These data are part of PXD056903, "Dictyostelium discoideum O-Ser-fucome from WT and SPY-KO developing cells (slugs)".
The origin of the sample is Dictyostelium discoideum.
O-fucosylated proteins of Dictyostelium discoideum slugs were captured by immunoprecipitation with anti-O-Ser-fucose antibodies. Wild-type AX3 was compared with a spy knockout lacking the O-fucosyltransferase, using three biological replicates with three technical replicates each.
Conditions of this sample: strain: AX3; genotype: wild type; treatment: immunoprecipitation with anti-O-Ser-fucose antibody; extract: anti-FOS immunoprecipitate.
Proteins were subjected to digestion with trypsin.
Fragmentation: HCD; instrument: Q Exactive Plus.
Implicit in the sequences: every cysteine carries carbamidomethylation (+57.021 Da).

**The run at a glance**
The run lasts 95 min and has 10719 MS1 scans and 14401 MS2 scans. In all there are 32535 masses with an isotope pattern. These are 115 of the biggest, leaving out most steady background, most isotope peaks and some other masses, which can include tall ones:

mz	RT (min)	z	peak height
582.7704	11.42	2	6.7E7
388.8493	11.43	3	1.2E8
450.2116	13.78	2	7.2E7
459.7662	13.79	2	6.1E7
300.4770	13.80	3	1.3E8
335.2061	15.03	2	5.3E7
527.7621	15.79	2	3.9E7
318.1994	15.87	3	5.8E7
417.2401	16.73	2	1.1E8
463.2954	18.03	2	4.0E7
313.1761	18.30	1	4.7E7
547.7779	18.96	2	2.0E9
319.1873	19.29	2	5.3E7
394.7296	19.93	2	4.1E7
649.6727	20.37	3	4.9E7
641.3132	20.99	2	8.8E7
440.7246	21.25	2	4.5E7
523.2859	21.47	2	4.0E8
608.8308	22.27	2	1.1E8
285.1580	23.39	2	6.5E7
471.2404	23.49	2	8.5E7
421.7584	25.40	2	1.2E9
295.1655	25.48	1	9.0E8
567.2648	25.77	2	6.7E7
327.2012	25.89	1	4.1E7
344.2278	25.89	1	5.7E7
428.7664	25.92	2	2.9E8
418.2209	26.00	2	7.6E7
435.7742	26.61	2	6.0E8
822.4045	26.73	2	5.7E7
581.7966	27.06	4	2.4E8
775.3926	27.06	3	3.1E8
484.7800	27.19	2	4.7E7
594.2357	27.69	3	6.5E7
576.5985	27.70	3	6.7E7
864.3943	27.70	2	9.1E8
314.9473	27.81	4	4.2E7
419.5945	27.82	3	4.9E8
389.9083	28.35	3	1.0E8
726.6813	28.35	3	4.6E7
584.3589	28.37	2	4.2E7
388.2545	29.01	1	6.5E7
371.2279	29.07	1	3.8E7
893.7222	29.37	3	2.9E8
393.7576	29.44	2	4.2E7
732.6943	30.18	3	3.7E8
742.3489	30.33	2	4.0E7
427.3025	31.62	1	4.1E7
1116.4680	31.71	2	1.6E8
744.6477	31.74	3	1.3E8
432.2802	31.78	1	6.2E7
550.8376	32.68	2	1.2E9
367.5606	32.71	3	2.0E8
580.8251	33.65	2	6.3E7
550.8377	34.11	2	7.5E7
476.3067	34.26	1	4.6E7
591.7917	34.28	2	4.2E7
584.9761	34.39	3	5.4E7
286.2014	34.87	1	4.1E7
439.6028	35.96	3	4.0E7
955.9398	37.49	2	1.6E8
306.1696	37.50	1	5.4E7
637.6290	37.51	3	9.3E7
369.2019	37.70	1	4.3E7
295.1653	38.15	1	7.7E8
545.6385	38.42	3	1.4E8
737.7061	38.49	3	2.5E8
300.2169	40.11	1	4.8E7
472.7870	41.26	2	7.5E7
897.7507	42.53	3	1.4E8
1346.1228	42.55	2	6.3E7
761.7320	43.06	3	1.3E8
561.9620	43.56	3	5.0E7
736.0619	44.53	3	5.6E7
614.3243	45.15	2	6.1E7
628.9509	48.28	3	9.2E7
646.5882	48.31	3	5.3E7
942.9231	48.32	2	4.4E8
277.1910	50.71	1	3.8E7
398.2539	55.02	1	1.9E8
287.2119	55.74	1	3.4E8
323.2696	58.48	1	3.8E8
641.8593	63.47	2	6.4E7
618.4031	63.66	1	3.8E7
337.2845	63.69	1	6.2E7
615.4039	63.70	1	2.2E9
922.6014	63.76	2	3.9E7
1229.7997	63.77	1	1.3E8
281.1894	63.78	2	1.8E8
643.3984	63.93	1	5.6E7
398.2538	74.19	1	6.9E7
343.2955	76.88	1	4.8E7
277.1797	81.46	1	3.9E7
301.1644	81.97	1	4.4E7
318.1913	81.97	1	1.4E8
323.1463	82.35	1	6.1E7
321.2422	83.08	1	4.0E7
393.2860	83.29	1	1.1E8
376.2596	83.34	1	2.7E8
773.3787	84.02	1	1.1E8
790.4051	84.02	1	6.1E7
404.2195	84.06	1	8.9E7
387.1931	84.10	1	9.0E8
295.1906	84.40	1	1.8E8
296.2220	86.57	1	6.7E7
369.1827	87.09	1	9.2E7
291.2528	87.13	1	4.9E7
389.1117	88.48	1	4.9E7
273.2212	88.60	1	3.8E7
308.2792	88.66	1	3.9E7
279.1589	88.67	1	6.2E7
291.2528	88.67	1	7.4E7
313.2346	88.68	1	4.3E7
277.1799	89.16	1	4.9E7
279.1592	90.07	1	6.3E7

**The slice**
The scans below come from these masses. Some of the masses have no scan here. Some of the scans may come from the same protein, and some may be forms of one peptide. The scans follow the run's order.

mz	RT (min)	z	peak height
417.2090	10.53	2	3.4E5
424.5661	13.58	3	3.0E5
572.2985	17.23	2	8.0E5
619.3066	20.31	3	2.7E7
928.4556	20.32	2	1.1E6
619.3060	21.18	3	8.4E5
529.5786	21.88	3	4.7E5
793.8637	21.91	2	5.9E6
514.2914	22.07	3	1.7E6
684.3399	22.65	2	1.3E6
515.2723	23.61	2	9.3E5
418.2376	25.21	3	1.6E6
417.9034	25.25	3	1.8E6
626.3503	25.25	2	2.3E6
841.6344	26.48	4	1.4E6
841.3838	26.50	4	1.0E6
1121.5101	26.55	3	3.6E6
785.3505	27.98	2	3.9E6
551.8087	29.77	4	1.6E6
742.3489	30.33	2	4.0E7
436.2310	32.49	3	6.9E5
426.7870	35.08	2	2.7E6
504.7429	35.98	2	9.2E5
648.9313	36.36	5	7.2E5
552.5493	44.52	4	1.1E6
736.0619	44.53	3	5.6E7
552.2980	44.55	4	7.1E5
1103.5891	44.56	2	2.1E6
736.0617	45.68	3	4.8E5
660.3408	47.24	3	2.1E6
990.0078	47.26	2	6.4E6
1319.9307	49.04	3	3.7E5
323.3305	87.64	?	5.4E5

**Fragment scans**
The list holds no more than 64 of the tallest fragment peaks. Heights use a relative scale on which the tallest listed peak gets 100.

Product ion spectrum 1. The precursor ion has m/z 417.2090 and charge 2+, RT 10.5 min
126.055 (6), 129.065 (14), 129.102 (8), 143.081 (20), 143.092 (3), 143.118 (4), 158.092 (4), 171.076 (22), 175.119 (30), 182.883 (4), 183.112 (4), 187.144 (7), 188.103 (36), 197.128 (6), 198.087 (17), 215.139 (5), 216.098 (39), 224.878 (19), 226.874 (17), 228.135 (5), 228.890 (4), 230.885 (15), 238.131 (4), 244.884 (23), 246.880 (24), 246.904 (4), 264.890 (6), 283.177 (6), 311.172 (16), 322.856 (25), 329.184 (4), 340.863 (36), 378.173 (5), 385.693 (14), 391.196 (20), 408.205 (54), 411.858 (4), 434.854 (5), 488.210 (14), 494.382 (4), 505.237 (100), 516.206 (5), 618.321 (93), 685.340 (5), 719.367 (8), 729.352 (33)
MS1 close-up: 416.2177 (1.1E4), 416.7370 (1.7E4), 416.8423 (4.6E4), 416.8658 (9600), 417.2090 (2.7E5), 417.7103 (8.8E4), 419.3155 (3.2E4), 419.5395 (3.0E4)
Assignments: 505.237 is y4 | 618.321 is y5 | 408.205 is precursor-H2O^2+ | 216.098 is b2 | 188.103 is a2 | 175.119 is y1 | 391.196 is y3 | 198.087 is b2-H2O | 311.172 is b3-H2O | 488.210 is y4-NH3 | 719.367 is y6 | 187.144 is int TI-CO | 197.128 is int TI-H2O | 215.139 is int TI | 228.135 is int IN | 158.092 is y1-NH3 | 329.184 is b3
Candidate: NTINSER
Match probability: 0.90
Competing matches: -
Source protein: Nuclear pore complex protein DDB_G0274915 (DDB_G0274915, Q555D2)

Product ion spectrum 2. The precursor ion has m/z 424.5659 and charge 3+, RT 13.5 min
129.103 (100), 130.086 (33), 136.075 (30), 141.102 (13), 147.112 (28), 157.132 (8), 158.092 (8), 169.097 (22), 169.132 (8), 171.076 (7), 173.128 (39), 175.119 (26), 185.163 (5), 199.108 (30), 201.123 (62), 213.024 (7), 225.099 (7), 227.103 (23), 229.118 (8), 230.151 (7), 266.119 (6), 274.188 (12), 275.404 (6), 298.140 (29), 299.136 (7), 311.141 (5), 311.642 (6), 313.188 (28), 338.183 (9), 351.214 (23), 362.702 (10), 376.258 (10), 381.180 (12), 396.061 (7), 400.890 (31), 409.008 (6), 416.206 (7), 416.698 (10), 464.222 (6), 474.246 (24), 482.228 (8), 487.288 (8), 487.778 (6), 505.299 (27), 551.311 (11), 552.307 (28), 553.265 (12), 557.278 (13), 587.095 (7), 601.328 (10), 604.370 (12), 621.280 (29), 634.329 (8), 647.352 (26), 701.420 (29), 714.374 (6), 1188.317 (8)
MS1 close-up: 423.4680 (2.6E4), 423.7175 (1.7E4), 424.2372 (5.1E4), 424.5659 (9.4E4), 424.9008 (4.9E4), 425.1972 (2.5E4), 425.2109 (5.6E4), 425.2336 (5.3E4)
Assignments: 129.103 is y1-H2O | 130.086 is y1-NH3 | 400.890 is y11^3+ | 701.420 is y6 | 298.140 is b3 | 147.112 is y1 | 552.307 is y10^2+ | 505.299 is y4 | 351.214 is y6^2+ | 169.097 is b2 | 141.102 is a2 | 553.265 is b6-H2O | 604.370 is y5 | 376.258 is y3 | 487.288 is y4-H2O | 487.778 is y9^2+
Candidate: APEATTPVETKK
Match probability: 0.98
Competing matches: -
Source protein: Large ribosomal subunit protein uL5 (rpl11, P16168)

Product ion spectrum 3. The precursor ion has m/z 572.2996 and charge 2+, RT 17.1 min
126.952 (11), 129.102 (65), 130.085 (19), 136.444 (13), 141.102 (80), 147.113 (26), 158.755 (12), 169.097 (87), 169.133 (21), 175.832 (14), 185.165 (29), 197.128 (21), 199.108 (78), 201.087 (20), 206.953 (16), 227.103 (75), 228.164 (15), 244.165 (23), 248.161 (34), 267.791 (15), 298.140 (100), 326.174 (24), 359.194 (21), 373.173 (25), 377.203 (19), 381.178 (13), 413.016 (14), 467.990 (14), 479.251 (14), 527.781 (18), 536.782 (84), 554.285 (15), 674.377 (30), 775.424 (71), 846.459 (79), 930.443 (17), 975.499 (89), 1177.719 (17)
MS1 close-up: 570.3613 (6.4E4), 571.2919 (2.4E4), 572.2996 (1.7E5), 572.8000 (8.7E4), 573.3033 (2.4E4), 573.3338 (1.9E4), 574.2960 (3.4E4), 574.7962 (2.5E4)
Compared with scan 2, the neutral mass is about 128.09 Da lighter. Recurring here: scan 2's b2, b3 and y1. Moved by the same mass: that scan's y3 to 248.161 (y2 here), y4 to 377.203 (y3 here).
Assignments: 298.140 is b3 | 975.499 is y9 | 169.097 is b2 | 536.782 is y10^2+ | 141.102 is a2 | 846.459 is y8 | 199.108 is int TP | 227.103 is int PE | 775.424 is y7 | 129.102 is y1-H2O | 248.161 is y2 | 674.377 is y6 | 147.113 is y1 | 326.174 is int PVE | 169.133 is int PV-CO | 359.194 is y3-H2O | 197.128 is int PV | 201.087 is int EA | 377.203 is y3 | 130.085 is y1-NH3 | 527.781 is y10-H2O^2+ | 479.251 is y9-H2O^2+
Candidate: APEATTPVETK
Match probability: 0.99
Competing matches: -
Source protein: Large ribosomal subunit protein uL5 (rpl11, P16168)

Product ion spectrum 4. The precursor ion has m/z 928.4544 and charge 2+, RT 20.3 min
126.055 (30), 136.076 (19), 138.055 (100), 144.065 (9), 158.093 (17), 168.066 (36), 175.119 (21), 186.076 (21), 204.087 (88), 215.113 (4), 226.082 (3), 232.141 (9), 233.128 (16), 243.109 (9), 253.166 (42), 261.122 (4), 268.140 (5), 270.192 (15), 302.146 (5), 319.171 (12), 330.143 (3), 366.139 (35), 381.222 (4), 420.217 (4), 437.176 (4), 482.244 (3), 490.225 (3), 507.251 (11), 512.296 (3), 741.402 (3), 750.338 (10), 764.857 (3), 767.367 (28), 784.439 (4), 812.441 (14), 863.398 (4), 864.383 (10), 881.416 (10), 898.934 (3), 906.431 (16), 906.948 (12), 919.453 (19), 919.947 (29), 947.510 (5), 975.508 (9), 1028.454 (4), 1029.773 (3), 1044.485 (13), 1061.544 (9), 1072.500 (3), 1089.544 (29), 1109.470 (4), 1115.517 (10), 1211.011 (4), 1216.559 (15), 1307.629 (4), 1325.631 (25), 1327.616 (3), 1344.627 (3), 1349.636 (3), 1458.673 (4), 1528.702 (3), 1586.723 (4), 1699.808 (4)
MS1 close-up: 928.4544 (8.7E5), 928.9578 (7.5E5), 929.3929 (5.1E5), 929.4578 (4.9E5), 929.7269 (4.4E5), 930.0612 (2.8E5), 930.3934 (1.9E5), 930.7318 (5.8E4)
Assignments: 253.166 is b2-NH3 | 1089.544 is b9 | 919.947 is precursor-NH3^2+ | 767.367 is y7 | 175.119 is y1 | 919.453 is precursor-H2O^2+ | 136.076 is immonium Y | 158.093 is y1-NH3 | 233.128 is int PY-CO | 270.192 is b2 | 1216.559 is y11 | 812.441 is b7 | 1044.485 is y9 | 319.171 is y3 | 507.251 is y5 | 881.416 is y8 | 750.338 is y7-NH3 | 1115.517 is y10 | 864.383 is y8-NH3 | 232.141 is y2 | 1061.544 is a9 | 243.109 is int QN | 975.508 is b8 | 302.146 is y3-NH3 | 947.510 is a8 | 784.439 is a7 | 863.398 is y8-H2O | 420.217 is y4 | 261.122 is int PY | 215.113 is y2-NH3 | 1586.723 is y14 | 1458.673 is y13 | 381.222 is b3-NH3 | 1327.616 is y12-NH3 | 512.296 is b4 | 1344.627 is y12 | 1072.500 is b9-NH3 | 1349.636 is b11 | 490.225 is y5-NH3 | 741.402 is b6
Candidate: IRQNQTAYNPYSTSGR
Match probability: 0.99
Competing matches: -
Source protein: Nuclear pore complex protein DDB_G0274915 (DDB_G0274915, Q555D2)

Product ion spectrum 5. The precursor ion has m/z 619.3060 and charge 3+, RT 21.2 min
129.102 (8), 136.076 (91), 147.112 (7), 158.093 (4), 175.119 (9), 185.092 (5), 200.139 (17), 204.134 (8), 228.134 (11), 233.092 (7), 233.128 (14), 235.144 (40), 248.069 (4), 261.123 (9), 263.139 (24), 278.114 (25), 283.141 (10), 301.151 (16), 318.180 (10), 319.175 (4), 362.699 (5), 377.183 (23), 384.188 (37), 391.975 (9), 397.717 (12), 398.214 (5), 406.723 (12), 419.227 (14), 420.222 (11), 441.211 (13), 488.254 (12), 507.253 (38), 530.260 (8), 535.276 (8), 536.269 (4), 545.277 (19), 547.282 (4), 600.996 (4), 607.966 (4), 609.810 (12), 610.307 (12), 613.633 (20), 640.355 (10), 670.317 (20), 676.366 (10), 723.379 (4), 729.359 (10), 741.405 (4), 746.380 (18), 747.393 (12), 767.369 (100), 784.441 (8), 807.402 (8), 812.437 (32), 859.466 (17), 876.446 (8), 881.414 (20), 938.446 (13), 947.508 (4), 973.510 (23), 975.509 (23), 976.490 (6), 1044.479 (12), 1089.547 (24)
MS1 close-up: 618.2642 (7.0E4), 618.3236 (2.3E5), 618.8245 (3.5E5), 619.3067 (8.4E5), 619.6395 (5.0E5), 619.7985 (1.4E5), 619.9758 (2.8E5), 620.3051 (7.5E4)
Same neutral mass as scan 4, at another charge. Recurring here: that scan's b9, y1, y3, y4, y5, y7, y8 and y9.
Assignments: 767.369 is y7 | 136.076 is immonium Y | 507.253 is y5 | 384.188 is y7^2+ | 812.437 is b7 | 278.114 is int YN | 1089.547 is b9 | 975.509 is b8 | 613.633 is precursor-NH3^3+ | 881.414 is y8 | 670.317 is y6 | 545.277 is b9^2+ | 301.151 is int QTA | 233.128 is int PY-CO | 441.211 is y8^2+ | 397.717 is b7-H2O^2+ | 406.723 is b7^2+ | 488.254 is b8^2+ | 1044.479 is y9 | 420.222 is y4 | 640.355 is b5 | 283.141 is int QTA-H2O | 175.119 is y1 | 261.123 is int PY | 784.441 is a7 | 398.214 is b7-NH3^2+ | 536.269 is b9-H2O^2+ | 947.508 is a8 | 319.175 is y3 | 158.093 is y1-NH3 | 741.405 is b6
Candidate: IRQNQTAYNPYSTSGR
Match probability: 0.99
Competing matches: -
Source protein: Nuclear pore complex protein DDB_G0274915 (DDB_G0274915, Q555D2)

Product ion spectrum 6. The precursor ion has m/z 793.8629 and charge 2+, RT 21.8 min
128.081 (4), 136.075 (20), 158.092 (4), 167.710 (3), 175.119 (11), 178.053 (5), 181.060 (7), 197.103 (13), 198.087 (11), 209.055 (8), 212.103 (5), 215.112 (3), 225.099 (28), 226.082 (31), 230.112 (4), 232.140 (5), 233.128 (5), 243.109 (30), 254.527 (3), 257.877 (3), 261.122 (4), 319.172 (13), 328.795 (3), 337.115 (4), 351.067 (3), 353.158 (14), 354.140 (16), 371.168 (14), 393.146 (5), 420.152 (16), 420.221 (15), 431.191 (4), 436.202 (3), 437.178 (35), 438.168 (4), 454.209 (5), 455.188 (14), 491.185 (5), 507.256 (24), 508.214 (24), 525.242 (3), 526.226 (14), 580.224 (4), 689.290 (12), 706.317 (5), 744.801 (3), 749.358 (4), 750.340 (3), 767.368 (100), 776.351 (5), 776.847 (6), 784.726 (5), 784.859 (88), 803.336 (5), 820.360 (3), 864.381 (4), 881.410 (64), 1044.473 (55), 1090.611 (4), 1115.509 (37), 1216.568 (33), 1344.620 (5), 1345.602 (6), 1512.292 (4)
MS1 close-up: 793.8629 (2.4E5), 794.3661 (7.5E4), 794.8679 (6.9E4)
Against scan 4, the neutral mass is about 269.18 Da lighter. Recurring here: scan 4's y4, y5, y7, y8, y9, y10, y11 and y12. Shifted by that mass: that scan's b4 to 243.109 (b2 here), b8 to 706.317 (b6 here), b9 to 820.360 (b7 here).
Assignments: 767.368 is y7 | 784.859 is precursor-H2O^2+ | 881.410 is y8 | 1044.473 is y9 | 1115.509 is y10 | 1216.568 is y11 | 226.082 is b2-NH3 | 243.109 is b2 | 225.099 is b2-H2O | 507.256 is y5 | 136.075 is immonium Y | 354.140 is b3-NH3 | 420.221 is y4 | 526.226 is b5-NH3 | 371.168 is b3 | 455.188 is b4-NH3 | 353.158 is b3-H2O | 319.172 is y3 | 689.290 is b6-NH3 | 175.119 is y1 | 1344.620 is y12 | 706.317 is b6 | 232.140 is y2 | 212.103 is int NP | 803.336 is b7-NH3 | 454.209 is b4-H2O | 233.128 is int PY-CO | 230.112 is int QT | 158.092 is y1-NH3 | 749.358 is y7-H2O | 864.381 is y8-NH3 | 261.122 is int PY | 820.360 is b7 | 525.242 is b5-H2O | 215.112 is a2 | 750.340 is y7-NH3
Candidate: QNQTAYNPYSTSGR
Match probability: 0.99
Competing matches: -
Source protein: Nuclear pore complex protein DDB_G0274915 (DDB_G0274915, Q555D2)

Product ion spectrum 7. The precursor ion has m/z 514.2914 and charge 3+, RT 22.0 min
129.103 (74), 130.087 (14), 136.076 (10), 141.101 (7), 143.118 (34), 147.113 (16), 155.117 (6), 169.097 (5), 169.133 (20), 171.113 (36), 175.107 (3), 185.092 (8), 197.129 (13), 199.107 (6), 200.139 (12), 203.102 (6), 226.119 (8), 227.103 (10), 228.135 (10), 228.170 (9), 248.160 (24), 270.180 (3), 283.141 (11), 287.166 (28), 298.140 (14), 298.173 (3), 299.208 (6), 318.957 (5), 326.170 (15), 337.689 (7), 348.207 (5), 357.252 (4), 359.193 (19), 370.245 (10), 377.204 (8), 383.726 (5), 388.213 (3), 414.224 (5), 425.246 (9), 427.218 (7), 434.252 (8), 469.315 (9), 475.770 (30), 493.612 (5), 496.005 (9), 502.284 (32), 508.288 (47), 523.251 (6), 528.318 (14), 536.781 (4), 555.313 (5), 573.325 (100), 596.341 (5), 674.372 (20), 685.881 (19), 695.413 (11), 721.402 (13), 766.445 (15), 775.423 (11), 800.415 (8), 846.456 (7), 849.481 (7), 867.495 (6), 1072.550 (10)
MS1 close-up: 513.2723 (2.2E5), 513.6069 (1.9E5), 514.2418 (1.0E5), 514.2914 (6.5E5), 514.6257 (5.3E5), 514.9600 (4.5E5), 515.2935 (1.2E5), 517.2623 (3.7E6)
Against scan 3, the neutral mass is about 397.27 Da heavier. Recurring here: that scan's y1, y2, y3, y6, y7, y8 and y10^2+. Shifted by that mass: that scan's b3 to 695.413 (b7 here).
Assignments: 573.325 is y5 | 129.103 is y1-H2O | 508.288 is precursor-H2O^3+ | 171.113 is b2 | 143.118 is a2 | 475.770 is b10-H2O^2+ | 287.166 is y5^2+ | 248.160 is y2 | 169.133 is int PV-CO | 674.372 is y6 | 685.881 is y13^2+ | 359.193 is y3-H2O | 147.113 is y1 | 326.170 is int PVE | 766.445 is b8 | 130.087 is y1-NH3 | 298.140 is int APE | 721.402 is y14^2+ | 197.129 is int PV | 200.139 is int KA | 695.413 is b7 | 775.423 is y7 | 370.245 is int AVKA | 1072.550 is y10 | 227.103 is int PE | 425.246 is b9-H2O^2+ | 228.170 is int VK | 469.315 is b5 | 377.204 is y3 | 185.092 is int TT-H2O | 434.252 is b9^2+ | 427.218 is int TPVE | 141.101 is int AP-CO | 849.481 is b9-H2O | 337.689 is y6^2+ | 846.456 is y8 | 203.102 is int TT | 199.107 is int TP | 299.208 is int AVK | 867.495 is b9 | 169.097 is int AP | 383.726 is b8^2+ | 348.207 is b7^2+ | 555.313 is y5-H2O | 536.781 is y10^2+ | 175.107 is int TT-CO | 270.180 is b3 | 388.213 is y7^2+
Candidate: VAVKAPEATTPVETK
Match probability: 0.99
Competing matches: -
Source protein: Large ribosomal subunit protein uL5 (rpl11, P16168)

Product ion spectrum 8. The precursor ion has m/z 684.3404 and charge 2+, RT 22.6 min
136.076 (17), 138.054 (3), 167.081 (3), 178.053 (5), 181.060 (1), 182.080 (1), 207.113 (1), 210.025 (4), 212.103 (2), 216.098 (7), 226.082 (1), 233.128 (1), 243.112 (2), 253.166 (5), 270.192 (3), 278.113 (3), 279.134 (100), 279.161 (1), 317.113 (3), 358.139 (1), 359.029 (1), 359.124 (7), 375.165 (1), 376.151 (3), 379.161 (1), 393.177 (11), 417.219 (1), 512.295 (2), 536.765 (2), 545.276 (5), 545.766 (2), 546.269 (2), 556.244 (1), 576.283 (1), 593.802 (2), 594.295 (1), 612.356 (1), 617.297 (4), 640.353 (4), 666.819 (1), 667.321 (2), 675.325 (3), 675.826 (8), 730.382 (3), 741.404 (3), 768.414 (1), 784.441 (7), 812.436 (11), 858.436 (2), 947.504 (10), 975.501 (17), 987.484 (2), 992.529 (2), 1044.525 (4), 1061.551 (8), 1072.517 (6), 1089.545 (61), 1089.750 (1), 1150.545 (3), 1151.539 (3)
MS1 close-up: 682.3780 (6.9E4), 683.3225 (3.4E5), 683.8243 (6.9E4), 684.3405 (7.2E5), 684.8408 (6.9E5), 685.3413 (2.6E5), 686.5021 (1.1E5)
Compared with scan 4, this peptide measures about 488.23 Da lighter. Shared peaks include scan 4's b2, b4, b6, b7, b8 and b9. Moved by the same mass: that scan's y7 to 279.134 (y2 here), y8 to 393.177 (y3 here), y9 to 556.244 (y4 here).
Assignments: 279.134 is y2 | 1089.545 is b9 | 975.501 is b8 | 136.076 is immonium Y | 393.177 is y3 | 812.436 is b7 | 947.504 is a8 | 675.826 is precursor-NH3^2+ | 1061.551 is a9 | 784.441 is a7 | 1072.517 is b9-NH3 | 545.276 is b9^2+ | 253.166 is b2-NH3 | 640.353 is b5 | 741.404 is b6 | 278.113 is int YN | 270.192 is b2 | 376.151 is y3-NH3 | 593.802 is b10^2+ | 212.103 is int NP | 512.295 is b4 | 536.765 is b9-NH3^2+ | 612.356 is a5 | 556.244 is y4 | 375.165 is y3-H2O | 182.080 is y1
Candidate: IRQNQTAYNPY
Match probability: 0.99
Competing matches: -
Source protein: Nuclear pore complex protein DDB_G0274915 (DDB_G0274915, Q555D2)

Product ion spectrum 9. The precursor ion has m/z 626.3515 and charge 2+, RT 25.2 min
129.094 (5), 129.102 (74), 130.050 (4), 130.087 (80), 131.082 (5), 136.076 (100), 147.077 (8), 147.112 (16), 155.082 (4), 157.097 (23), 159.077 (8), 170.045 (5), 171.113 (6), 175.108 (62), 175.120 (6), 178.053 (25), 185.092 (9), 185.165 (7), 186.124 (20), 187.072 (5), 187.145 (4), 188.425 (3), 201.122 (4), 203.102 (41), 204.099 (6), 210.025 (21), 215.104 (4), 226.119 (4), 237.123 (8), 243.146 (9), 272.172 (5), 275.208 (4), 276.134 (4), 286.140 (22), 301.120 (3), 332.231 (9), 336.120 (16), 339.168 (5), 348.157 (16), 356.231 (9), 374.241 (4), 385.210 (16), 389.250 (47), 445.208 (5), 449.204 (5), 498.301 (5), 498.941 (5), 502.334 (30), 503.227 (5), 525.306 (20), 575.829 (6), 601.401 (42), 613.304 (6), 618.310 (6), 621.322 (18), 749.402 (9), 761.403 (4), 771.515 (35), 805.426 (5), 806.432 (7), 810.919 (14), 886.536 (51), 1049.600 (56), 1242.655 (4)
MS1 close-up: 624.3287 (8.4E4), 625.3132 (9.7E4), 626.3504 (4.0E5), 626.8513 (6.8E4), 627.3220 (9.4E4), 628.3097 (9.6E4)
Assignments: 136.076 is immonium Y | 130.087 is y1-NH3 | 129.102 is y1-H2O | 175.108 is a2 | 1049.600 is y10 | 886.536 is y9 | 389.250 is y4 | 601.401 is y6 | 203.102 is b2 | 771.515 is y8 | 502.334 is y5 | 286.140 is int DGI | 186.124 is int GK | 525.306 is y10^2+ | 336.120 is int YDG | 348.157 is b3-H2O | 147.112 is y1 | 385.210 is int DGIV | 185.092 is b2-H2O | 332.231 is y3 | 356.231 is int IGGK | 243.146 is int GGK | 171.113 is int GI | 575.829 is y11^2+ | 449.204 is int YDGI | 275.208 is y2
Candidate: TTYDGIVIGGKK
Match probability: 0.99
Competing matches: -
Source protein: Large ribosomal subunit protein uL5 (rpl11, P16168)

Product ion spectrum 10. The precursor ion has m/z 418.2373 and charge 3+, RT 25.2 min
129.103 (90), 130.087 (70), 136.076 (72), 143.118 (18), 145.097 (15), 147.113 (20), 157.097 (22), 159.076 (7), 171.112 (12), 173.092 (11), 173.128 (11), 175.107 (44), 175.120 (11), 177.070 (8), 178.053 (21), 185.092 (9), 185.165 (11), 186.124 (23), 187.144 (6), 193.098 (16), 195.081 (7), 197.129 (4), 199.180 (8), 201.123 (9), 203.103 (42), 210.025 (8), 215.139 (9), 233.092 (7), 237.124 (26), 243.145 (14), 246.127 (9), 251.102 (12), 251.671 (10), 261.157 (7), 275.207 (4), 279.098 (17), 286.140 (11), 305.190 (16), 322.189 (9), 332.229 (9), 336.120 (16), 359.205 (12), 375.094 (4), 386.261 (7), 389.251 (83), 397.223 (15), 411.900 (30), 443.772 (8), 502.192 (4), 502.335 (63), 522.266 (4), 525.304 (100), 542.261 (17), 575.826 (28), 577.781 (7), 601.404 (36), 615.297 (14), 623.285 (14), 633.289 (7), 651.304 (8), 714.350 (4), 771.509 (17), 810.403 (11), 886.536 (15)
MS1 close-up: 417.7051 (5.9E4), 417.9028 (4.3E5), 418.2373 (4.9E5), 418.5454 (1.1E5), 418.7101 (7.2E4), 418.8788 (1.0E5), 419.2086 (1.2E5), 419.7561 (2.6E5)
Assignments: 525.304 is y10^2+ | 129.103 is y1-H2O | 389.251 is y4 | 136.076 is immonium Y | 130.087 is y1-NH3 | 502.335 is y5 | 175.107 is a2 | 203.103 is b2 | 601.404 is y6 | 411.900 is precursor-H2O^3+ | 575.826 is y11^2+ | 186.124 is int GK | 147.113 is y1 | 143.118 is int GI-CO | 279.098 is int YD | 771.509 is y8 | 336.120 is int YDG | 886.536 is y9 | 243.145 is int GGK | 171.112 is int GI | 251.102 is int YD-CO | 286.140 is int DGI | 251.671 is y5^2+ | 332.229 is y3 | 185.092 is b2-H2O | 443.772 is y9^2+ | 651.304 is b6 | 386.261 is y8^2+ | 633.289 is b6-H2O | 275.207 is y2
Candidate: TTYDGIVIGGKK picked at isotope +1
Match probability: 0.99
Competing matches: -
Source protein: Large ribosomal subunit protein uL5 (rpl11, P16168)

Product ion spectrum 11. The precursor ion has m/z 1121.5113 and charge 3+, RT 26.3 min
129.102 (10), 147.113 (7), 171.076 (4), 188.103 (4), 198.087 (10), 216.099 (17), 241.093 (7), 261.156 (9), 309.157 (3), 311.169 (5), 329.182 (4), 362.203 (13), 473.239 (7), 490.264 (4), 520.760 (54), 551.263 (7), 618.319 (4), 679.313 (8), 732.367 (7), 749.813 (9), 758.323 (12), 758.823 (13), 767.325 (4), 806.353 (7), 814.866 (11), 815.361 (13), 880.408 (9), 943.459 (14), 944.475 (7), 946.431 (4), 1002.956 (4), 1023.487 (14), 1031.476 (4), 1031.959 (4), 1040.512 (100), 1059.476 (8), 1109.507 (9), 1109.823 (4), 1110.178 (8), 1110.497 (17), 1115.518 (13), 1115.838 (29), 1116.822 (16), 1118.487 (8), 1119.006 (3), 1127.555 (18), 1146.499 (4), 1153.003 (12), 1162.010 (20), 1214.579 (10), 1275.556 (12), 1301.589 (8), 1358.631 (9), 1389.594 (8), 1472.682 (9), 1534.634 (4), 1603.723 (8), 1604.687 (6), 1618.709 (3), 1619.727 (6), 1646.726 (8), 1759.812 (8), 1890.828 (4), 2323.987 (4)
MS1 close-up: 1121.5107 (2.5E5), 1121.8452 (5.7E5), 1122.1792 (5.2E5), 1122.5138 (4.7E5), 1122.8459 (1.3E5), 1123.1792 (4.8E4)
Assignments: 1040.512 is y9 | 520.760 is y9^2+ | 1115.838 is precursor-NH3^3+ | 1162.010 is b22^2+ | 1127.555 is y10 | 216.099 is b2 | 943.459 is y8 | 1023.487 is y9-NH3 | 815.361 is b15-NH3^2+ | 1115.518 is precursor-H2O^3+ | 758.823 is b14-NH3^2+ | 362.203 is y3 | 1153.003 is b22-H2O^2+ | 758.323 is b14-H2O^2+ | 1275.556 is b11 | 814.866 is b15-H2O^2+ | 1214.579 is y11 | 129.102 is y1-H2O | 198.087 is b2-H2O | 261.156 is y2 | 1358.631 is y13 | 880.408 is b16^2+ | 1472.682 is y14 | 1759.812 is b16 | 1646.726 is b15 | 679.313 is int PPNNQQ | 1603.723 is y15 | 1118.487 is b21^2+ | 1059.476 is b9 | 1389.594 is b12 | 147.113 is y1 | 732.367 is y6 | 473.239 is y4-NH3 | 311.169 is b3-H2O | 490.264 is y4 | 767.325 is b14^2+ | 188.103 is a2 | 1146.499 is b10 | 1002.956 is b18^2+ | 1031.476 is b19^2+ | 618.319 is y5 | 1890.828 is b17 | 329.182 is b3 | 309.157 is int PPN
Candidate: NTINSERDESENGSLLMNGSSSPPNNQQTNK
Match probability: 0.99
Competing matches: -
Source protein: Nuclear pore complex protein DDB_G0274915 (DDB_G0274915, Q555D2)

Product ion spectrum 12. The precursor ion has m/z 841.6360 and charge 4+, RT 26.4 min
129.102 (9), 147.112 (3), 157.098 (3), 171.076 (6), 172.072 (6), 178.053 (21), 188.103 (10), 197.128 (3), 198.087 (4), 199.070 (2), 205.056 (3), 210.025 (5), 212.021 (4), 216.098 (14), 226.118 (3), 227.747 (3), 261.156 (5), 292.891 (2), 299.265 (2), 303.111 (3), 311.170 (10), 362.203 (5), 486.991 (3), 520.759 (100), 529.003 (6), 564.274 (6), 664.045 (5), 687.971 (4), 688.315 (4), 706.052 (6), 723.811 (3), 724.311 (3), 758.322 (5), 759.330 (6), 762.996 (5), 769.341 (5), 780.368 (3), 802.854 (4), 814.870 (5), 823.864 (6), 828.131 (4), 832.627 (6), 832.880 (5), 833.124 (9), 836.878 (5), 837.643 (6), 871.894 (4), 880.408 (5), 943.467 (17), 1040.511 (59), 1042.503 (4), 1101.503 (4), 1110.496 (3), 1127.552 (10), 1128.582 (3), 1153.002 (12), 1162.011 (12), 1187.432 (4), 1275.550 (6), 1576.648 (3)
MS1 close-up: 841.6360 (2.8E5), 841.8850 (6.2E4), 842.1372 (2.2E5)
Assignments: 520.759 is y9^2+ | 1040.511 is y9 | 943.467 is y8 | 216.098 is b2 | 1162.011 is b22^2+ | 1153.002 is b22-H2O^2+ | 311.170 is b3-H2O | 1127.552 is y10 | 188.103 is a2 | 129.102 is y1-H2O | 823.864 is b15^2+ | 172.072 is int NG | 564.274 is y10^2+ | 1275.550 is b11 | 261.156 is y2 | 880.408 is b16^2+ | 836.878 is precursor-H2O^4+ | 814.870 is b15-H2O^2+ | 362.203 is y3 | 758.322 is b14-H2O^2+ | 198.087 is b2-H2O | 871.894 is b16-NH3^2+ | 724.311 is b13^2+ M+1 | 723.811 is b13^2+ | 147.112 is y1 | 303.111 is int MNG | 199.070 is b2-NH3
Candidate: NTINSERDESENGSLLMNGSSSPPNNQQTNK picked at isotope +1
Match probability: 0.85
Competing matches: NTINSERDESENGSLLMN(+0.98)GSSSPPNNQQTNK, probability 0.05
The 1 Da shift has two readings: isotope or deamidation.
Source protein: Nuclear pore complex protein DDB_G0274915 (DDB_G0274915, Q555D2)

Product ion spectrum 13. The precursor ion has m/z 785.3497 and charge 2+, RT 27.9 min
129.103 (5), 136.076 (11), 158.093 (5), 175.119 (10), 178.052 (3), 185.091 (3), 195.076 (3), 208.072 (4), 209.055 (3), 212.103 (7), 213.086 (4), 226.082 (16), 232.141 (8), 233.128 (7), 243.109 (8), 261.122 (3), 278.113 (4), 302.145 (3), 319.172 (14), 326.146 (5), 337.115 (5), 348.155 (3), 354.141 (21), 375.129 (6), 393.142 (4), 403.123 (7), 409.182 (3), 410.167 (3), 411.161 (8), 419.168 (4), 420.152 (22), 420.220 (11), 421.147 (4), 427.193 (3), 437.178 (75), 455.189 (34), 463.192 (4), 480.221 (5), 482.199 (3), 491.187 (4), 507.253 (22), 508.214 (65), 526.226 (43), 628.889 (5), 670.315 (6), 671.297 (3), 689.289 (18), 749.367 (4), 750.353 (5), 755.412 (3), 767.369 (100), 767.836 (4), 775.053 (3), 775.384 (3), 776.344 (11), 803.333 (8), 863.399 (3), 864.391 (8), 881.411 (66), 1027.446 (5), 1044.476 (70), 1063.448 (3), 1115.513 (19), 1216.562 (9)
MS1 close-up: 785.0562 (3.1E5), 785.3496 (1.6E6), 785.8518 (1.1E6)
Compared with scan 6, the neutral mass is about 17.03 Da lighter. Shared peaks include scan 6's y3, y4, y5, y7, y8, y9, y10 and y11. Moved by the same mass: scan 6's b2 to 226.082, b3 to 354.141, b6 to 689.289, b7 to 803.333.
Assignments: 767.369 is y7 | 437.178 is b4-H2O | 1044.476 is y9 | 881.411 is y8 | 508.214 is b5-H2O | 526.226 is b5 | 455.189 is b4 | 507.253 is y5 | 354.141 is b3 | 1115.513 is y10 | 689.289 is b6 | 226.082 is b2 | 319.172 is y3 | 420.220 is y4 | 136.076 is immonium Y | 776.344 is precursor-H2O^2+ | 175.119 is y1 | 1216.562 is y11 | 803.333 is b7 | 232.141 is y2 | 864.391 is y8-NH3 | 243.109 is int NQ | 233.128 is int PY-CO | 212.103 is int NP | 670.315 is y6 | 337.115 is b3-NH3 | 326.146 is a3 | 1027.446 is y9-NH3 | 158.093 is y1-NH3 | 208.072 is b2-H2O | 278.113 is int YN | 209.055 is b2-NH3 | 261.122 is int PY | 863.399 is y8-H2O | 348.155 is int PYS | 427.193 is a4 | 302.145 is y3-NH3 | 1063.448 is b9
Candidate: (-17.03)-QNQTAYNPYSTSGR
Match probability: 0.99
Competing matches: -
Source protein: Nuclear pore complex protein DDB_G0274915 (DDB_G0274915, Q555D2)

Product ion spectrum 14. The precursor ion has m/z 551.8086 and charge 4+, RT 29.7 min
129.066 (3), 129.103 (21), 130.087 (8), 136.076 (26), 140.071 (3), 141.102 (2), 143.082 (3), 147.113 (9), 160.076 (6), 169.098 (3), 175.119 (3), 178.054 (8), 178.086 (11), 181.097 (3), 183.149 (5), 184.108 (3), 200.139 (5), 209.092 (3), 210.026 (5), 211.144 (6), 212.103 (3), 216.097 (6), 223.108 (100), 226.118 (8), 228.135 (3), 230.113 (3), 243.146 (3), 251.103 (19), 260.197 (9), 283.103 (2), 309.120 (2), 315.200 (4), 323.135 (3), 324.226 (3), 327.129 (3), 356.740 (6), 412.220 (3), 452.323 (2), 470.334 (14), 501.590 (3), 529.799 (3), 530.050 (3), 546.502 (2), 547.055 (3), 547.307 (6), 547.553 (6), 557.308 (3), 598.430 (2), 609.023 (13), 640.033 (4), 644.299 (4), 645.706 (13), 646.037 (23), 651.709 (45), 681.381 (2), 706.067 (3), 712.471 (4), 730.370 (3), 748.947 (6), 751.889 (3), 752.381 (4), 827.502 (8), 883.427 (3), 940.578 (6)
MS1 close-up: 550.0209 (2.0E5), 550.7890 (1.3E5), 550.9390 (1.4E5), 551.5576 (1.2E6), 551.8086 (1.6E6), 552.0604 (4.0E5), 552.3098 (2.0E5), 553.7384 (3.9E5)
Assignments: 223.108 is a2 | 651.709 is y17^3+ | 136.076 is immonium Y | 129.103 is y1-H2O | 251.103 is b2 | 470.334 is y4 | 609.023 is y16^3+ | 147.113 is y1 | 260.197 is y2 | 827.502 is y7 | 130.087 is y1-NH3 | 547.307 is precursor-NH3^4+ | 356.740 is y6^2+ | 216.097 is int TN | 940.578 is y8 | 211.144 is int PI | 547.553 is precursor-NH3^4+ M+1 | 748.947 is y13^2+ | 183.149 is int PI-CO | 200.139 is int NI-CO | 712.471 is y6 | 324.226 is int PIL | 243.146 is int NK | 230.113 is int QT | 706.067 is y18^3+ | 529.799 is y18^4+ | 547.055 is precursor-H2O^4+ | 212.103 is int QT-H2O | 530.050 is y18^4+ M+1 | 228.135 is int NI | 598.430 is y5 | 452.323 is y4-H2O
Candidate: SYQTNISNKNILDNKPILK picked at isotope +1
Match probability: 0.99
Competing matches: -
Source protein: Nuclear pore complex protein DDB_G0274915 (DDB_G0274915, Q555D2)

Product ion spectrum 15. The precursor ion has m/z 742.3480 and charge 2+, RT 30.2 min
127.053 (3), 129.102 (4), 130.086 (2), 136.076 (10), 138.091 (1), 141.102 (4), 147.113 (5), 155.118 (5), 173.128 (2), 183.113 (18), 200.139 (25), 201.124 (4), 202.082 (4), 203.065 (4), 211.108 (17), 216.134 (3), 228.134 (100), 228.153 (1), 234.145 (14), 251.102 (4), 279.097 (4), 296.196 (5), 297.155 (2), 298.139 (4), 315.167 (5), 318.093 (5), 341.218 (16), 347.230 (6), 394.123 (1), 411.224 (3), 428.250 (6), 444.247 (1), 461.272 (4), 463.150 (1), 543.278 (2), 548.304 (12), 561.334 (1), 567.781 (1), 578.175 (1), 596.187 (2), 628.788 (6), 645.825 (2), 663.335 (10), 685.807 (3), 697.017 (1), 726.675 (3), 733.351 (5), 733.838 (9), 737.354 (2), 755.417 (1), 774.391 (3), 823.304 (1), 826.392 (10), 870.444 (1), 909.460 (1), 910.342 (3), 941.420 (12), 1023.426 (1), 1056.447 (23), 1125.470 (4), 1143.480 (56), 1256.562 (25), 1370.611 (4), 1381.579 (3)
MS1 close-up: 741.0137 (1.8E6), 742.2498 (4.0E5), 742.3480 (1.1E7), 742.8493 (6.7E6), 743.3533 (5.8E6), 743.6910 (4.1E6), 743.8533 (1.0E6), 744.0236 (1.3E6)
Assignments: 228.134 is b2 | 1143.480 is y10 | 200.139 is a2 | 1256.562 is y11 | 1056.447 is y9 | 183.113 is int IS-H2O | 211.108 is b2-NH3 | 341.218 is b3 | 234.145 is y2 | 548.304 is y5 | 941.420 is y8 | 136.076 is immonium Y | 826.392 is y7 | 663.335 is y6 | 733.838 is precursor-NH3^2+ | 428.250 is b4 | 347.230 is y3 | 628.788 is y11^2+ | 315.167 is int NIS | 318.093 is int SDD | 147.113 is y1 | 201.124 is int IS | 1370.611 is y12 | 129.102 is y1-H2O | 461.272 is y4 | 202.082 is int SN | 279.097 is int DY | 203.065 is int SD | 251.102 is int DY-CO | 1125.470 is y10-H2O | 685.807 is y12^2+ | 411.224 is b4-NH3 | 216.134 is y2-H2O | 543.278 is b5 | 297.155 is int NIS-H2O | 173.128 is int IS-CO | 130.086 is y1-NH3 | 444.247 is y4-NH3 | 394.123 is int DDY | 1023.426 is b9
Candidate: INISDDYDSNLSK
Match probability: 0.99
Competing matches: -
Source protein: Nuclear pore complex protein DDB_G0274915 (DDB_G0274915, Q555D2)

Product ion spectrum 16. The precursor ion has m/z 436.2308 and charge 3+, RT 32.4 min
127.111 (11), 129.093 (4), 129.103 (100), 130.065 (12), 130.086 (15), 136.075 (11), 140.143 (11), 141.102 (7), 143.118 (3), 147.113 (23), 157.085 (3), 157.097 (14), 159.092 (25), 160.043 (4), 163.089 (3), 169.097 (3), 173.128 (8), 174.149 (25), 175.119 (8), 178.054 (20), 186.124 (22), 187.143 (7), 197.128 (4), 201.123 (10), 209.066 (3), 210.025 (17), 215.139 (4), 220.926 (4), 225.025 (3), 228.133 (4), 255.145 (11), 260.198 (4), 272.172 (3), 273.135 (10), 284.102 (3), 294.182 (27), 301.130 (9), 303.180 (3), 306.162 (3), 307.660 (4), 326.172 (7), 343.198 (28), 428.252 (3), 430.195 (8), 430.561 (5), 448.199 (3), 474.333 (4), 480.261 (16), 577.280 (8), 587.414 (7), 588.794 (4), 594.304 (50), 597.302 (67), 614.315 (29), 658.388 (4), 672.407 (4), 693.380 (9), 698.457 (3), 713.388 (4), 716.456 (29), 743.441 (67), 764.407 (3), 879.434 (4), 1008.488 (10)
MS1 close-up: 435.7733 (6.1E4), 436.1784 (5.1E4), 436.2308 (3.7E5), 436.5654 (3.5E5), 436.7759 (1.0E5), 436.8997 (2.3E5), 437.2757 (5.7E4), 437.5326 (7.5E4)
Assignments: 129.103 is y1-H2O | 597.302 is y10^2+ | 594.304 is y4 | 614.315 is b6 | 294.182 is y2 | 159.092 is immonium W | 147.113 is y1 | 480.261 is y3 | 130.086 is y1-NH3 | 1008.488 is y8 | 693.380 is y5 | 577.280 is y4-NH3 | 430.195 is int GKED | 141.102 is b3-H2O^2+ | 430.561 is precursor-NH3^3+ | 588.794 is y10-NH3^2+ | 879.434 is y7 | 713.388 is b7 | 307.660 is b6^2+ | 448.199 is int NWF | 428.252 is b4 | 764.407 is y6 | 143.118 is a2
Candidate: IGKEDAVNWFK
Match probability: 0.99
Competing matches: -
Source protein: Large ribosomal subunit protein uL5 (rpl11, P16168)

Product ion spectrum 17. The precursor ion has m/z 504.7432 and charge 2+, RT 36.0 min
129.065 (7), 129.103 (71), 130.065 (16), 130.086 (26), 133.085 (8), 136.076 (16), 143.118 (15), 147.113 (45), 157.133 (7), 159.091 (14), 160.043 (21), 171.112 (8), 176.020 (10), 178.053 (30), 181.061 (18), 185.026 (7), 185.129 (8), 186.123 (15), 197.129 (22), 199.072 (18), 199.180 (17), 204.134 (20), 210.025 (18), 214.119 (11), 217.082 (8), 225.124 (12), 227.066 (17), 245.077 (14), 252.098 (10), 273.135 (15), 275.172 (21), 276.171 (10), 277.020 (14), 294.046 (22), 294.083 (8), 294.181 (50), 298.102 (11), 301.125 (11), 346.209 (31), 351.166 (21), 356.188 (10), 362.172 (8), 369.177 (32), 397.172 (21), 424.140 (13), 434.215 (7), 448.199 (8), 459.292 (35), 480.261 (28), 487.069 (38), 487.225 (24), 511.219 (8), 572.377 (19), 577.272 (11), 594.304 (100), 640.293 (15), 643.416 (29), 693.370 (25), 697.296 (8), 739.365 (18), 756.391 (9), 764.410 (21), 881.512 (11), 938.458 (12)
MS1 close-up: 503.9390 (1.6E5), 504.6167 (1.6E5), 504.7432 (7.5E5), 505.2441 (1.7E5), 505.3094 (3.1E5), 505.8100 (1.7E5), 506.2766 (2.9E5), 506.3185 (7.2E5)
Relative to scan 16, the neutral mass is about 298.20 Da lighter. Recurring here: scan 16's y1, y2, y3, y4, y5 and y6.
Assignments: 594.304 is y4 | 129.103 is y1-H2O | 294.181 is y2 | 147.113 is y1 | 480.261 is y3 | 130.086 is y1-NH3 | 693.370 is y5 | 397.172 is b4-H2O | 764.410 is y6 | 227.066 is b2-H2O | 159.091 is immonium W | 245.077 is b2 | 298.102 is b3-H2O | 577.272 is y4-NH3 | 276.171 is y2-H2O | 511.219 is b5-H2O | 697.296 is b6-H2O | 217.082 is a2 | 448.199 is int NWF
Candidate: EDAVNWFK
Match probability: 0.99
Competing matches: -
Source protein: Large ribosomal subunit protein uL5 (rpl11, P16168)

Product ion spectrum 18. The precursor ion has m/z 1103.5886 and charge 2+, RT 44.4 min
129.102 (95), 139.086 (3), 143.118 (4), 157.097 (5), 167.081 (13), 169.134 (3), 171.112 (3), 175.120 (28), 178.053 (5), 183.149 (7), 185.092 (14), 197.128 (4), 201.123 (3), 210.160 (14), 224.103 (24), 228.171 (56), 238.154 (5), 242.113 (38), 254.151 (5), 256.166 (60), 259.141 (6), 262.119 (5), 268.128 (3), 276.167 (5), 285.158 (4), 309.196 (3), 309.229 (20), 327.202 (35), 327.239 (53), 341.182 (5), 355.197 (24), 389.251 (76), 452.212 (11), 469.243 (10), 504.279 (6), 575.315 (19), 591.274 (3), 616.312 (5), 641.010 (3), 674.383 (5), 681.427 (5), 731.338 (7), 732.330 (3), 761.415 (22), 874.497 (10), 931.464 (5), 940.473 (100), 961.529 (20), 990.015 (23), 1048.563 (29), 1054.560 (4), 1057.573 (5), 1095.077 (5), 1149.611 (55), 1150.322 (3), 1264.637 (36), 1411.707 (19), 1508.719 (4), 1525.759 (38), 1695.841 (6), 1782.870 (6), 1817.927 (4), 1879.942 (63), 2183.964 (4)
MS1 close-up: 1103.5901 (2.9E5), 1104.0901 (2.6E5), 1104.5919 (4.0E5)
Assignments: 940.473 is y18^2+ | 389.251 is y3 | 1879.942 is y18 | 228.171 is b2 | 1149.611 is y11 | 327.239 is b3 | 242.113 is int PSG | 1525.759 is y14 | 1264.637 is y12 | 1048.563 is y10 | 175.120 is y1 | 224.103 is int PSG-H2O | 355.197 is int PSGI | 990.015 is y19^2+ | 761.415 is y7 | 309.229 is b3-H2O | 961.529 is y9 | 1411.707 is y13 | 575.315 is y5 | 210.160 is b2-H2O | 185.092 is int PS | 167.081 is int PS-H2O | 469.243 is int PSGIN | 874.497 is y8 | 259.141 is y2-NH3 | 504.279 is y4 | 1695.841 is y16 | 616.312 is int PSGINF | 674.383 is y6 | 681.427 is b7 | 1057.573 is b10 | 276.167 is y2 | 157.097 is int PS-CO | 931.464 is y18-H2O^2+ | 1095.077 is precursor-NH3^2+ | 262.119 is int NF | 341.182 is int VPSG | 197.128 is int VP | 285.158 is int GIN | 143.118 is int GI-CO | 1817.927 is b18 | 1508.719 is y14-NH3 | 201.123 is int SL | 171.112 is int GI | 169.134 is int VP-CO
Candidate: VKVPSGINFDTSSLSVADLTR
Match probability: 0.99
Competing matches: -
Source protein: Nuclear pore complex protein DDB_G0274915 (DDB_G0274915, Q555D2)

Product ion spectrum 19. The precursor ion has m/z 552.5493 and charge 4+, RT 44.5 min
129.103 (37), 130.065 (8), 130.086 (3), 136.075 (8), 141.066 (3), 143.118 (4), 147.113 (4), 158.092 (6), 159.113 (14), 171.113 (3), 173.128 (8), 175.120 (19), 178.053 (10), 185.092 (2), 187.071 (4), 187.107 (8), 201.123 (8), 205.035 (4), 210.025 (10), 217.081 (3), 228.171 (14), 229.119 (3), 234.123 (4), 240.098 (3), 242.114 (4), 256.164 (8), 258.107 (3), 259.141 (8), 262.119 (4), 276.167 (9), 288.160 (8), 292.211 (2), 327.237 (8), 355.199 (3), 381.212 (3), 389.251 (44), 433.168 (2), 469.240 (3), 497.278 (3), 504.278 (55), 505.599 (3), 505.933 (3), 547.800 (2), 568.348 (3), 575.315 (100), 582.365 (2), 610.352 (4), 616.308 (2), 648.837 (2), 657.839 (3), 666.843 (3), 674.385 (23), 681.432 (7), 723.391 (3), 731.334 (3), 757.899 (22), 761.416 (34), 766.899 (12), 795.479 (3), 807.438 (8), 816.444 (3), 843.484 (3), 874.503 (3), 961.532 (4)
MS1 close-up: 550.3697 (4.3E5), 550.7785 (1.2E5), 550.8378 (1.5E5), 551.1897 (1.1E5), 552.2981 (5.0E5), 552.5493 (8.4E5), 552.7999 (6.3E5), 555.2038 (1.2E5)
Assignments: 575.315 is y5 | 504.278 is y4 | 389.251 is y3 | 761.416 is y7 | 674.385 is y6 | 757.899 is b15-H2O^2+ | 175.120 is y1 | 159.113 is int SV-CO | 228.171 is b2 | 766.899 is b15^2+ | 276.167 is y2 | 288.160 is y5^2+ | 187.107 is int SV | 256.164 is b5^2+ | 807.438 is b16-H2O^2+ | 327.237 is b3 | 259.141 is y2-NH3 | 173.128 is int SL-CO | 201.123 is int SL | 681.432 is b7 | 158.092 is y1-NH3 | 234.123 is int NF-CO | 187.071 is int AD | 961.532 is y9 | 143.118 is int GI-CO | 242.114 is int PSG | 262.119 is int NF | 816.444 is b16^2+ | 657.839 is b13-H2O^2+ | 469.240 is int PSGIN | 666.843 is b13^2+ | 355.199 is int PSGI | 568.348 is b6 | 723.391 is b14^2+ | 874.503 is y8 | 217.081 is int DT | 795.479 is b8 | 171.113 is int GI | 381.212 is y7^2+ | 229.119 is int DL | 547.800 is precursor-H2O^4+ | 616.308 is int PSGINF | 185.092 is int PS
Candidate: VKVPSGINFDTSSLSVADLTR picked at isotope +1
Match probability: 0.99
Competing matches: -
Source protein: Nuclear pore complex protein DDB_G0274915 (DDB_G0274915, Q555D2)

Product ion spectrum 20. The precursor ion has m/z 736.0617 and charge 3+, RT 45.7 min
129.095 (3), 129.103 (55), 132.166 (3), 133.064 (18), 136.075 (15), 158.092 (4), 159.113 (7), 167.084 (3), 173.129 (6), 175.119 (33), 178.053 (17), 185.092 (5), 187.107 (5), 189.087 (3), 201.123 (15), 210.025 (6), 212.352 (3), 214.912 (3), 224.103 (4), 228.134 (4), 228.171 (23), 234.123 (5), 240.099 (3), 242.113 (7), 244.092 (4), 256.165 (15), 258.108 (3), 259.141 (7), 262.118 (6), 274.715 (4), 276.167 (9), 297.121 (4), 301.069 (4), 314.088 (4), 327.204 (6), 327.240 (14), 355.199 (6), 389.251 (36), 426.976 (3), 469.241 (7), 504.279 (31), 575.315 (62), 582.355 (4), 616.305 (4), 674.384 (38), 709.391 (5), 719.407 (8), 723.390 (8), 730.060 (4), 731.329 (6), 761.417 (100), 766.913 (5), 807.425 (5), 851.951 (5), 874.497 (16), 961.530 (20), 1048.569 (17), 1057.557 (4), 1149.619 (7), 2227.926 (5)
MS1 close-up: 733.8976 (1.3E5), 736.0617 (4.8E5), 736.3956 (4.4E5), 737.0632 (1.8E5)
The same neutral mass as scan 18, at another charge. Shared peaks include that scan's y4, y5, y6, y7, y8, y9, y10 and y11.
Assignments: 761.417 is y7 | 575.315 is y5 | 674.384 is y6 | 389.251 is y3 | 175.119 is y1 | 504.279 is y4 | 228.171 is b2 | 961.530 is y9 | 1048.569 is y10 | 874.497 is y8 | 201.123 is int SL | 256.165 is b5^2+ | 327.240 is b3 | 276.167 is y2 | 723.390 is b14^2+ | 469.241 is int PSGIN | 242.113 is int PSG | 259.141 is y2-NH3 | 159.113 is int SV-CO | 1149.619 is y11 | 173.129 is int SL-CO | 262.118 is int NF | 355.199 is int PSGI | 185.092 is int PS | 851.951 is b17^2+ | 807.425 is b16-H2O^2+ | 766.913 is b15^2+ | 187.107 is int SV | 234.123 is int NF-CO | 730.060 is precursor-H2O^3+ | 224.103 is int PSG-H2O | 1057.557 is b10 | 228.134 is int IN | 158.092 is y1-NH3 | 189.087 is int TS
Candidate: VKVPSGINFDTSSLSVADLTR
Match probability: 0.98
Competing matches: -
Source protein: Nuclear pore complex protein DDB_G0274915 (DDB_G0274915, Q555D2)

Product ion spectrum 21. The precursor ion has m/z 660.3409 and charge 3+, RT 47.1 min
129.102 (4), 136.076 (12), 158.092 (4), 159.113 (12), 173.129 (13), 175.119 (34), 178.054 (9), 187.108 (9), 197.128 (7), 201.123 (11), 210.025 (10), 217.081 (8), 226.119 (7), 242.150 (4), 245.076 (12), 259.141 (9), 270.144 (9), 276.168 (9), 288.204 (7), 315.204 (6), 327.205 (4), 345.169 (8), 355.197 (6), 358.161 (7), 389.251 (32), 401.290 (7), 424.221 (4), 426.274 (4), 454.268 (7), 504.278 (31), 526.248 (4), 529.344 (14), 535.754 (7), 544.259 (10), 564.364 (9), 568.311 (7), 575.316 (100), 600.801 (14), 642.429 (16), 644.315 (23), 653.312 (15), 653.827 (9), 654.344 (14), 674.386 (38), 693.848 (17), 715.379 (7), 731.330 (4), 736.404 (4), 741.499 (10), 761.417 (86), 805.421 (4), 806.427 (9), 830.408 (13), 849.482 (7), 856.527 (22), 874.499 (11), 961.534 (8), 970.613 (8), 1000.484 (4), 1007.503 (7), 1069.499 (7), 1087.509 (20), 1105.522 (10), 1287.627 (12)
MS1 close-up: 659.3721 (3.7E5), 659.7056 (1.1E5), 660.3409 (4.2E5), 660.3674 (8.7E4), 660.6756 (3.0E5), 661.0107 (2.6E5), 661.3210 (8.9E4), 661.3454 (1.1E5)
Relative to scan 18, this peptide measures about 227.16 Da lighter. Shared peaks include scan 18's y2, y3, y4, y5, y6, y7, y8 and y9. Moved by the same mass: scan 18's b7 to 454.268 (b5 here), b10 to 830.408 (b8 here).
Assignments: 575.316 is y5 | 761.417 is y7 | 674.386 is y6 | 175.119 is y1 | 389.251 is y3 | 504.278 is y4 | 1087.509 is b11-H2O | 654.344 is precursor-H2O^3+ | 173.129 is int SL-CO | 830.408 is b8 | 159.113 is int SV-CO | 1287.627 is b13-H2O | 201.123 is int SL | 874.499 is y8 | 1105.522 is b11 | 187.108 is int SV | 276.168 is y2 | 259.141 is y2-NH3 | 961.534 is y9 | 217.081 is int DT | 715.379 is b7 | 568.311 is b6 | 197.128 is b2 | 454.268 is b5 | 355.197 is int PSGI | 1000.484 is b10-H2O | 158.092 is y1-NH3 | 426.274 is a5
Candidate: VPSGINFDTSSLSVADLTR
Match probability: 0.99
Competing matches: -
Source protein: Nuclear pore complex protein DDB_G0274915 (DDB_G0274915, Q555D2)
Further peaks fit a co-eluting peptide: HPQIETVSNLDVLQILR, 3+, precursor 659.04. Ions: 288.204 is y2 | 401.290 is y3 | 529.344 is y4 | 642.429 is y5 | 741.499 is y6 | 805.421 is b7 | 856.527 is y7

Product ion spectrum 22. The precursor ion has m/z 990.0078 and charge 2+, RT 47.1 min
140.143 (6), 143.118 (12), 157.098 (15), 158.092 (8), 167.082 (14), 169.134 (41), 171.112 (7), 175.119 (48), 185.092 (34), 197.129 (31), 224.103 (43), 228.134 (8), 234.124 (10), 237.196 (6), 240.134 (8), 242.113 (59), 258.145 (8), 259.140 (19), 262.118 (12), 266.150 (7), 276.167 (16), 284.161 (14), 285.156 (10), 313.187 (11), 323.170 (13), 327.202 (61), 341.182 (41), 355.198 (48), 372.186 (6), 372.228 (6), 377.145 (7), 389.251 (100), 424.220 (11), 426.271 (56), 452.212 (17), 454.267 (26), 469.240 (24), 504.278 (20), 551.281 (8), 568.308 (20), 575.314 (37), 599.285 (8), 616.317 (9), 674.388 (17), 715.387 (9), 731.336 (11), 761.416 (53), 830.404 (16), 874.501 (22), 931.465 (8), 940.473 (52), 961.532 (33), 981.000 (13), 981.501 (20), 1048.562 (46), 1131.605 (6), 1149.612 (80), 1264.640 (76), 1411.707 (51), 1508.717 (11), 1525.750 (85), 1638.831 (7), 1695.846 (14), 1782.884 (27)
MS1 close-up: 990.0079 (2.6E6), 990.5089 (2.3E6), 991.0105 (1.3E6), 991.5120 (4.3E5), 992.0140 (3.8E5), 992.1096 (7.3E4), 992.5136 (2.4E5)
The same neutral mass as scan 21, in a different charge state and at about the same time. Recurring here: scan 21's y2, y3, y4, y5, y6, y7, y8 and y9.
Assignments: 389.251 is y3 | 1525.750 is y14 | 1149.612 is y11 | 1264.640 is y12 | 242.113 is int PSG | 426.271 is a5 | 761.416 is y7 | 940.473 is y18^2+ | 1411.707 is y13 | 355.198 is int PSGI | 175.119 is y1 | 1048.562 is y10 | 224.103 is int PSG-H2O | 169.134 is a2 | 341.182 is b4 | 575.314 is y5 | 185.092 is int PS | 961.532 is y9 | 197.129 is b2 | 1782.884 is y17 | 454.267 is b5 | 469.240 is int PSGIN | 874.501 is y8 | 568.308 is b6 | 504.278 is y4 | 981.501 is precursor-NH3^2+ | 259.140 is y2-NH3 | 674.388 is y6 | 830.404 is b8 | 276.167 is y2 | 157.098 is int PS-CO | 167.082 is int PS-H2O | 284.161 is b3 | 1695.846 is y16 | 323.170 is b4-H2O | 981.000 is precursor-H2O^2+ | 143.118 is int GI-CO | 262.118 is int NF | 1508.717 is y14-NH3 | 313.187 is a4 | 234.124 is int NF-CO | 285.156 is int GIN | 258.145 is int SGI | 240.134 is int SGI-H2O | 158.092 is y1-NH3 | 551.281 is b6-NH3 | 228.134 is int IN | 1638.831 is y15 | 266.150 is b3-H2O | 377.145 is int NFD | 171.112 is int GI | 372.186 is int SGIN | 1131.605 is y11-H2O | 372.228 is y3-NH3
Candidate: VPSGINFDTSSLSVADLTR
Match probability: 0.99
Competing matches: -
Source protein: Nuclear pore complex protein DDB_G0274915 (DDB_G0274915, Q555D2)

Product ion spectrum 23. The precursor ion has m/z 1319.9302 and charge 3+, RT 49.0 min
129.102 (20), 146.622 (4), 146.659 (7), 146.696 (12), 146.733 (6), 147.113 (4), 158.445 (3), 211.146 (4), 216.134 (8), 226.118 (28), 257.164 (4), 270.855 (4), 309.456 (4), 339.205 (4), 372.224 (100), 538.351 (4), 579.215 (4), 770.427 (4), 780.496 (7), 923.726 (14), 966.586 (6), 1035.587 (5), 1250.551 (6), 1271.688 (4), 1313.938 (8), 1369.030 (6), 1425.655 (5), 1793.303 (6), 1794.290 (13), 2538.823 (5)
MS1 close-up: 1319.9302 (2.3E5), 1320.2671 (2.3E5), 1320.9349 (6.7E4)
Assignments: 372.224 is y3 | 226.118 is int PQ | 129.102 is y1-H2O | 1313.938 is precursor-NH3^3+ | 216.134 is int SK | 780.496 is b7 | 966.586 is b8 | 1250.551 is y11 | 1793.303 is b33^2+ | 770.427 is y7 | 339.205 is int PLQ | 147.113 is y1 | 211.146 is int PL
Candidate: LLSKPLQWMFSNFDESSSSSSSSSSSYDDGNNIPQK picked at isotope +1
Match probability: 0.60
Competing matches: -
Source protein: Nuclear pore complex protein DDB_G0274915 (DDB_G0274915, Q555D2), if the peptide is right

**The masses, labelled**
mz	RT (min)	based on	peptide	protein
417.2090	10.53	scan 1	NTINSER	DDB_G0274915
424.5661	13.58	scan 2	APEATTPVETKK	rpl11
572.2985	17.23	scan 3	APEATTPVETK	rpl11
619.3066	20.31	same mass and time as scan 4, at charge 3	IRQNQTAYNPYSTSGR	DDB_G0274915
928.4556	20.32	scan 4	IRQNQTAYNPYSTSGR	DDB_G0274915
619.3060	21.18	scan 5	IRQNQTAYNPYSTSGR	DDB_G0274915
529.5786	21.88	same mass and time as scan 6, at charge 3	QNQTAYNPYSTSGR	DDB_G0274915
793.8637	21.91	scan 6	QNQTAYNPYSTSGR	DDB_G0274915
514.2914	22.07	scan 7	VAVKAPEATTPVETK	rpl11
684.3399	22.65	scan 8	IRQNQTAYNPY	DDB_G0274915
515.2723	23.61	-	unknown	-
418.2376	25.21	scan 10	TTYDGIVIGGKK picked at isotope +1	rpl11
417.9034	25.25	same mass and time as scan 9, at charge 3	TTYDGIVIGGKK	rpl11
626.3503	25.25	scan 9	TTYDGIVIGGKK	rpl11
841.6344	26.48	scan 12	NTINSERDESENGSLLMNGSSSPPNNQQTNK picked at isotope +1	DDB_G0274915
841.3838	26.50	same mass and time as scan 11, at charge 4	NTINSERDESENGSLLMNGSSSPPNNQQTNK	DDB_G0274915
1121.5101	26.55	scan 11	NTINSERDESENGSLLMNGSSSPPNNQQTNK	DDB_G0274915
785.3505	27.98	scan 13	(-17.03)-QNQTAYNPYSTSGR	DDB_G0274915
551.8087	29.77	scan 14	SYQTNISNKNILDNKPILK picked at isotope +1	DDB_G0274915
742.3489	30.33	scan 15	INISDDYDSNLSK	DDB_G0274915
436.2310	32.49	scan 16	IGKEDAVNWFK	rpl11
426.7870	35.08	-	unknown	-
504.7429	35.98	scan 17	EDAVNWFK	rpl11
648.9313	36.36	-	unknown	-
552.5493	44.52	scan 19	VKVPSGINFDTSSLSVADLTR picked at isotope +1	DDB_G0274915
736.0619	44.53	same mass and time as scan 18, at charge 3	VKVPSGINFDTSSLSVADLTR	DDB_G0274915
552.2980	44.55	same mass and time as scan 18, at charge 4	VKVPSGINFDTSSLSVADLTR	DDB_G0274915
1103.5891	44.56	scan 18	VKVPSGINFDTSSLSVADLTR	DDB_G0274915
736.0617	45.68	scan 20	VKVPSGINFDTSSLSVADLTR	DDB_G0274915
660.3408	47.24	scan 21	VPSGINFDTSSLSVADLTR	DDB_G0274915
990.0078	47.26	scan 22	VPSGINFDTSSLSVADLTR	DDB_G0274915
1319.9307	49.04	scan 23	LLSKPLQWMFSNFDESSSSSSSSSSSYDDGNNIPQK picked at isotope +1 (uncertain)	DDB_G0274915, if the peptide is right
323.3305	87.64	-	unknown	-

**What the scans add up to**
- Scans 1, 4, 5, 6, 8, 11, 12, 13, 14, 15, 18, 19, 20, 21 and 22: 9 peptides of Nuclear pore complex protein DDB_G0274915 (DDB_G0274915, Q555D2). These scans cover residues 5-20, 24-54 and 145-197 of its 1839 residues. Scan 23 may belong here too.
- Scans 2, 3, 7, 9, 10, 16 and 17: 6 peptides of Large ribosomal subunit protein uL5 (rpl11, P16168). These scans cover residues 13-28 and 180-202 of its 202 residues.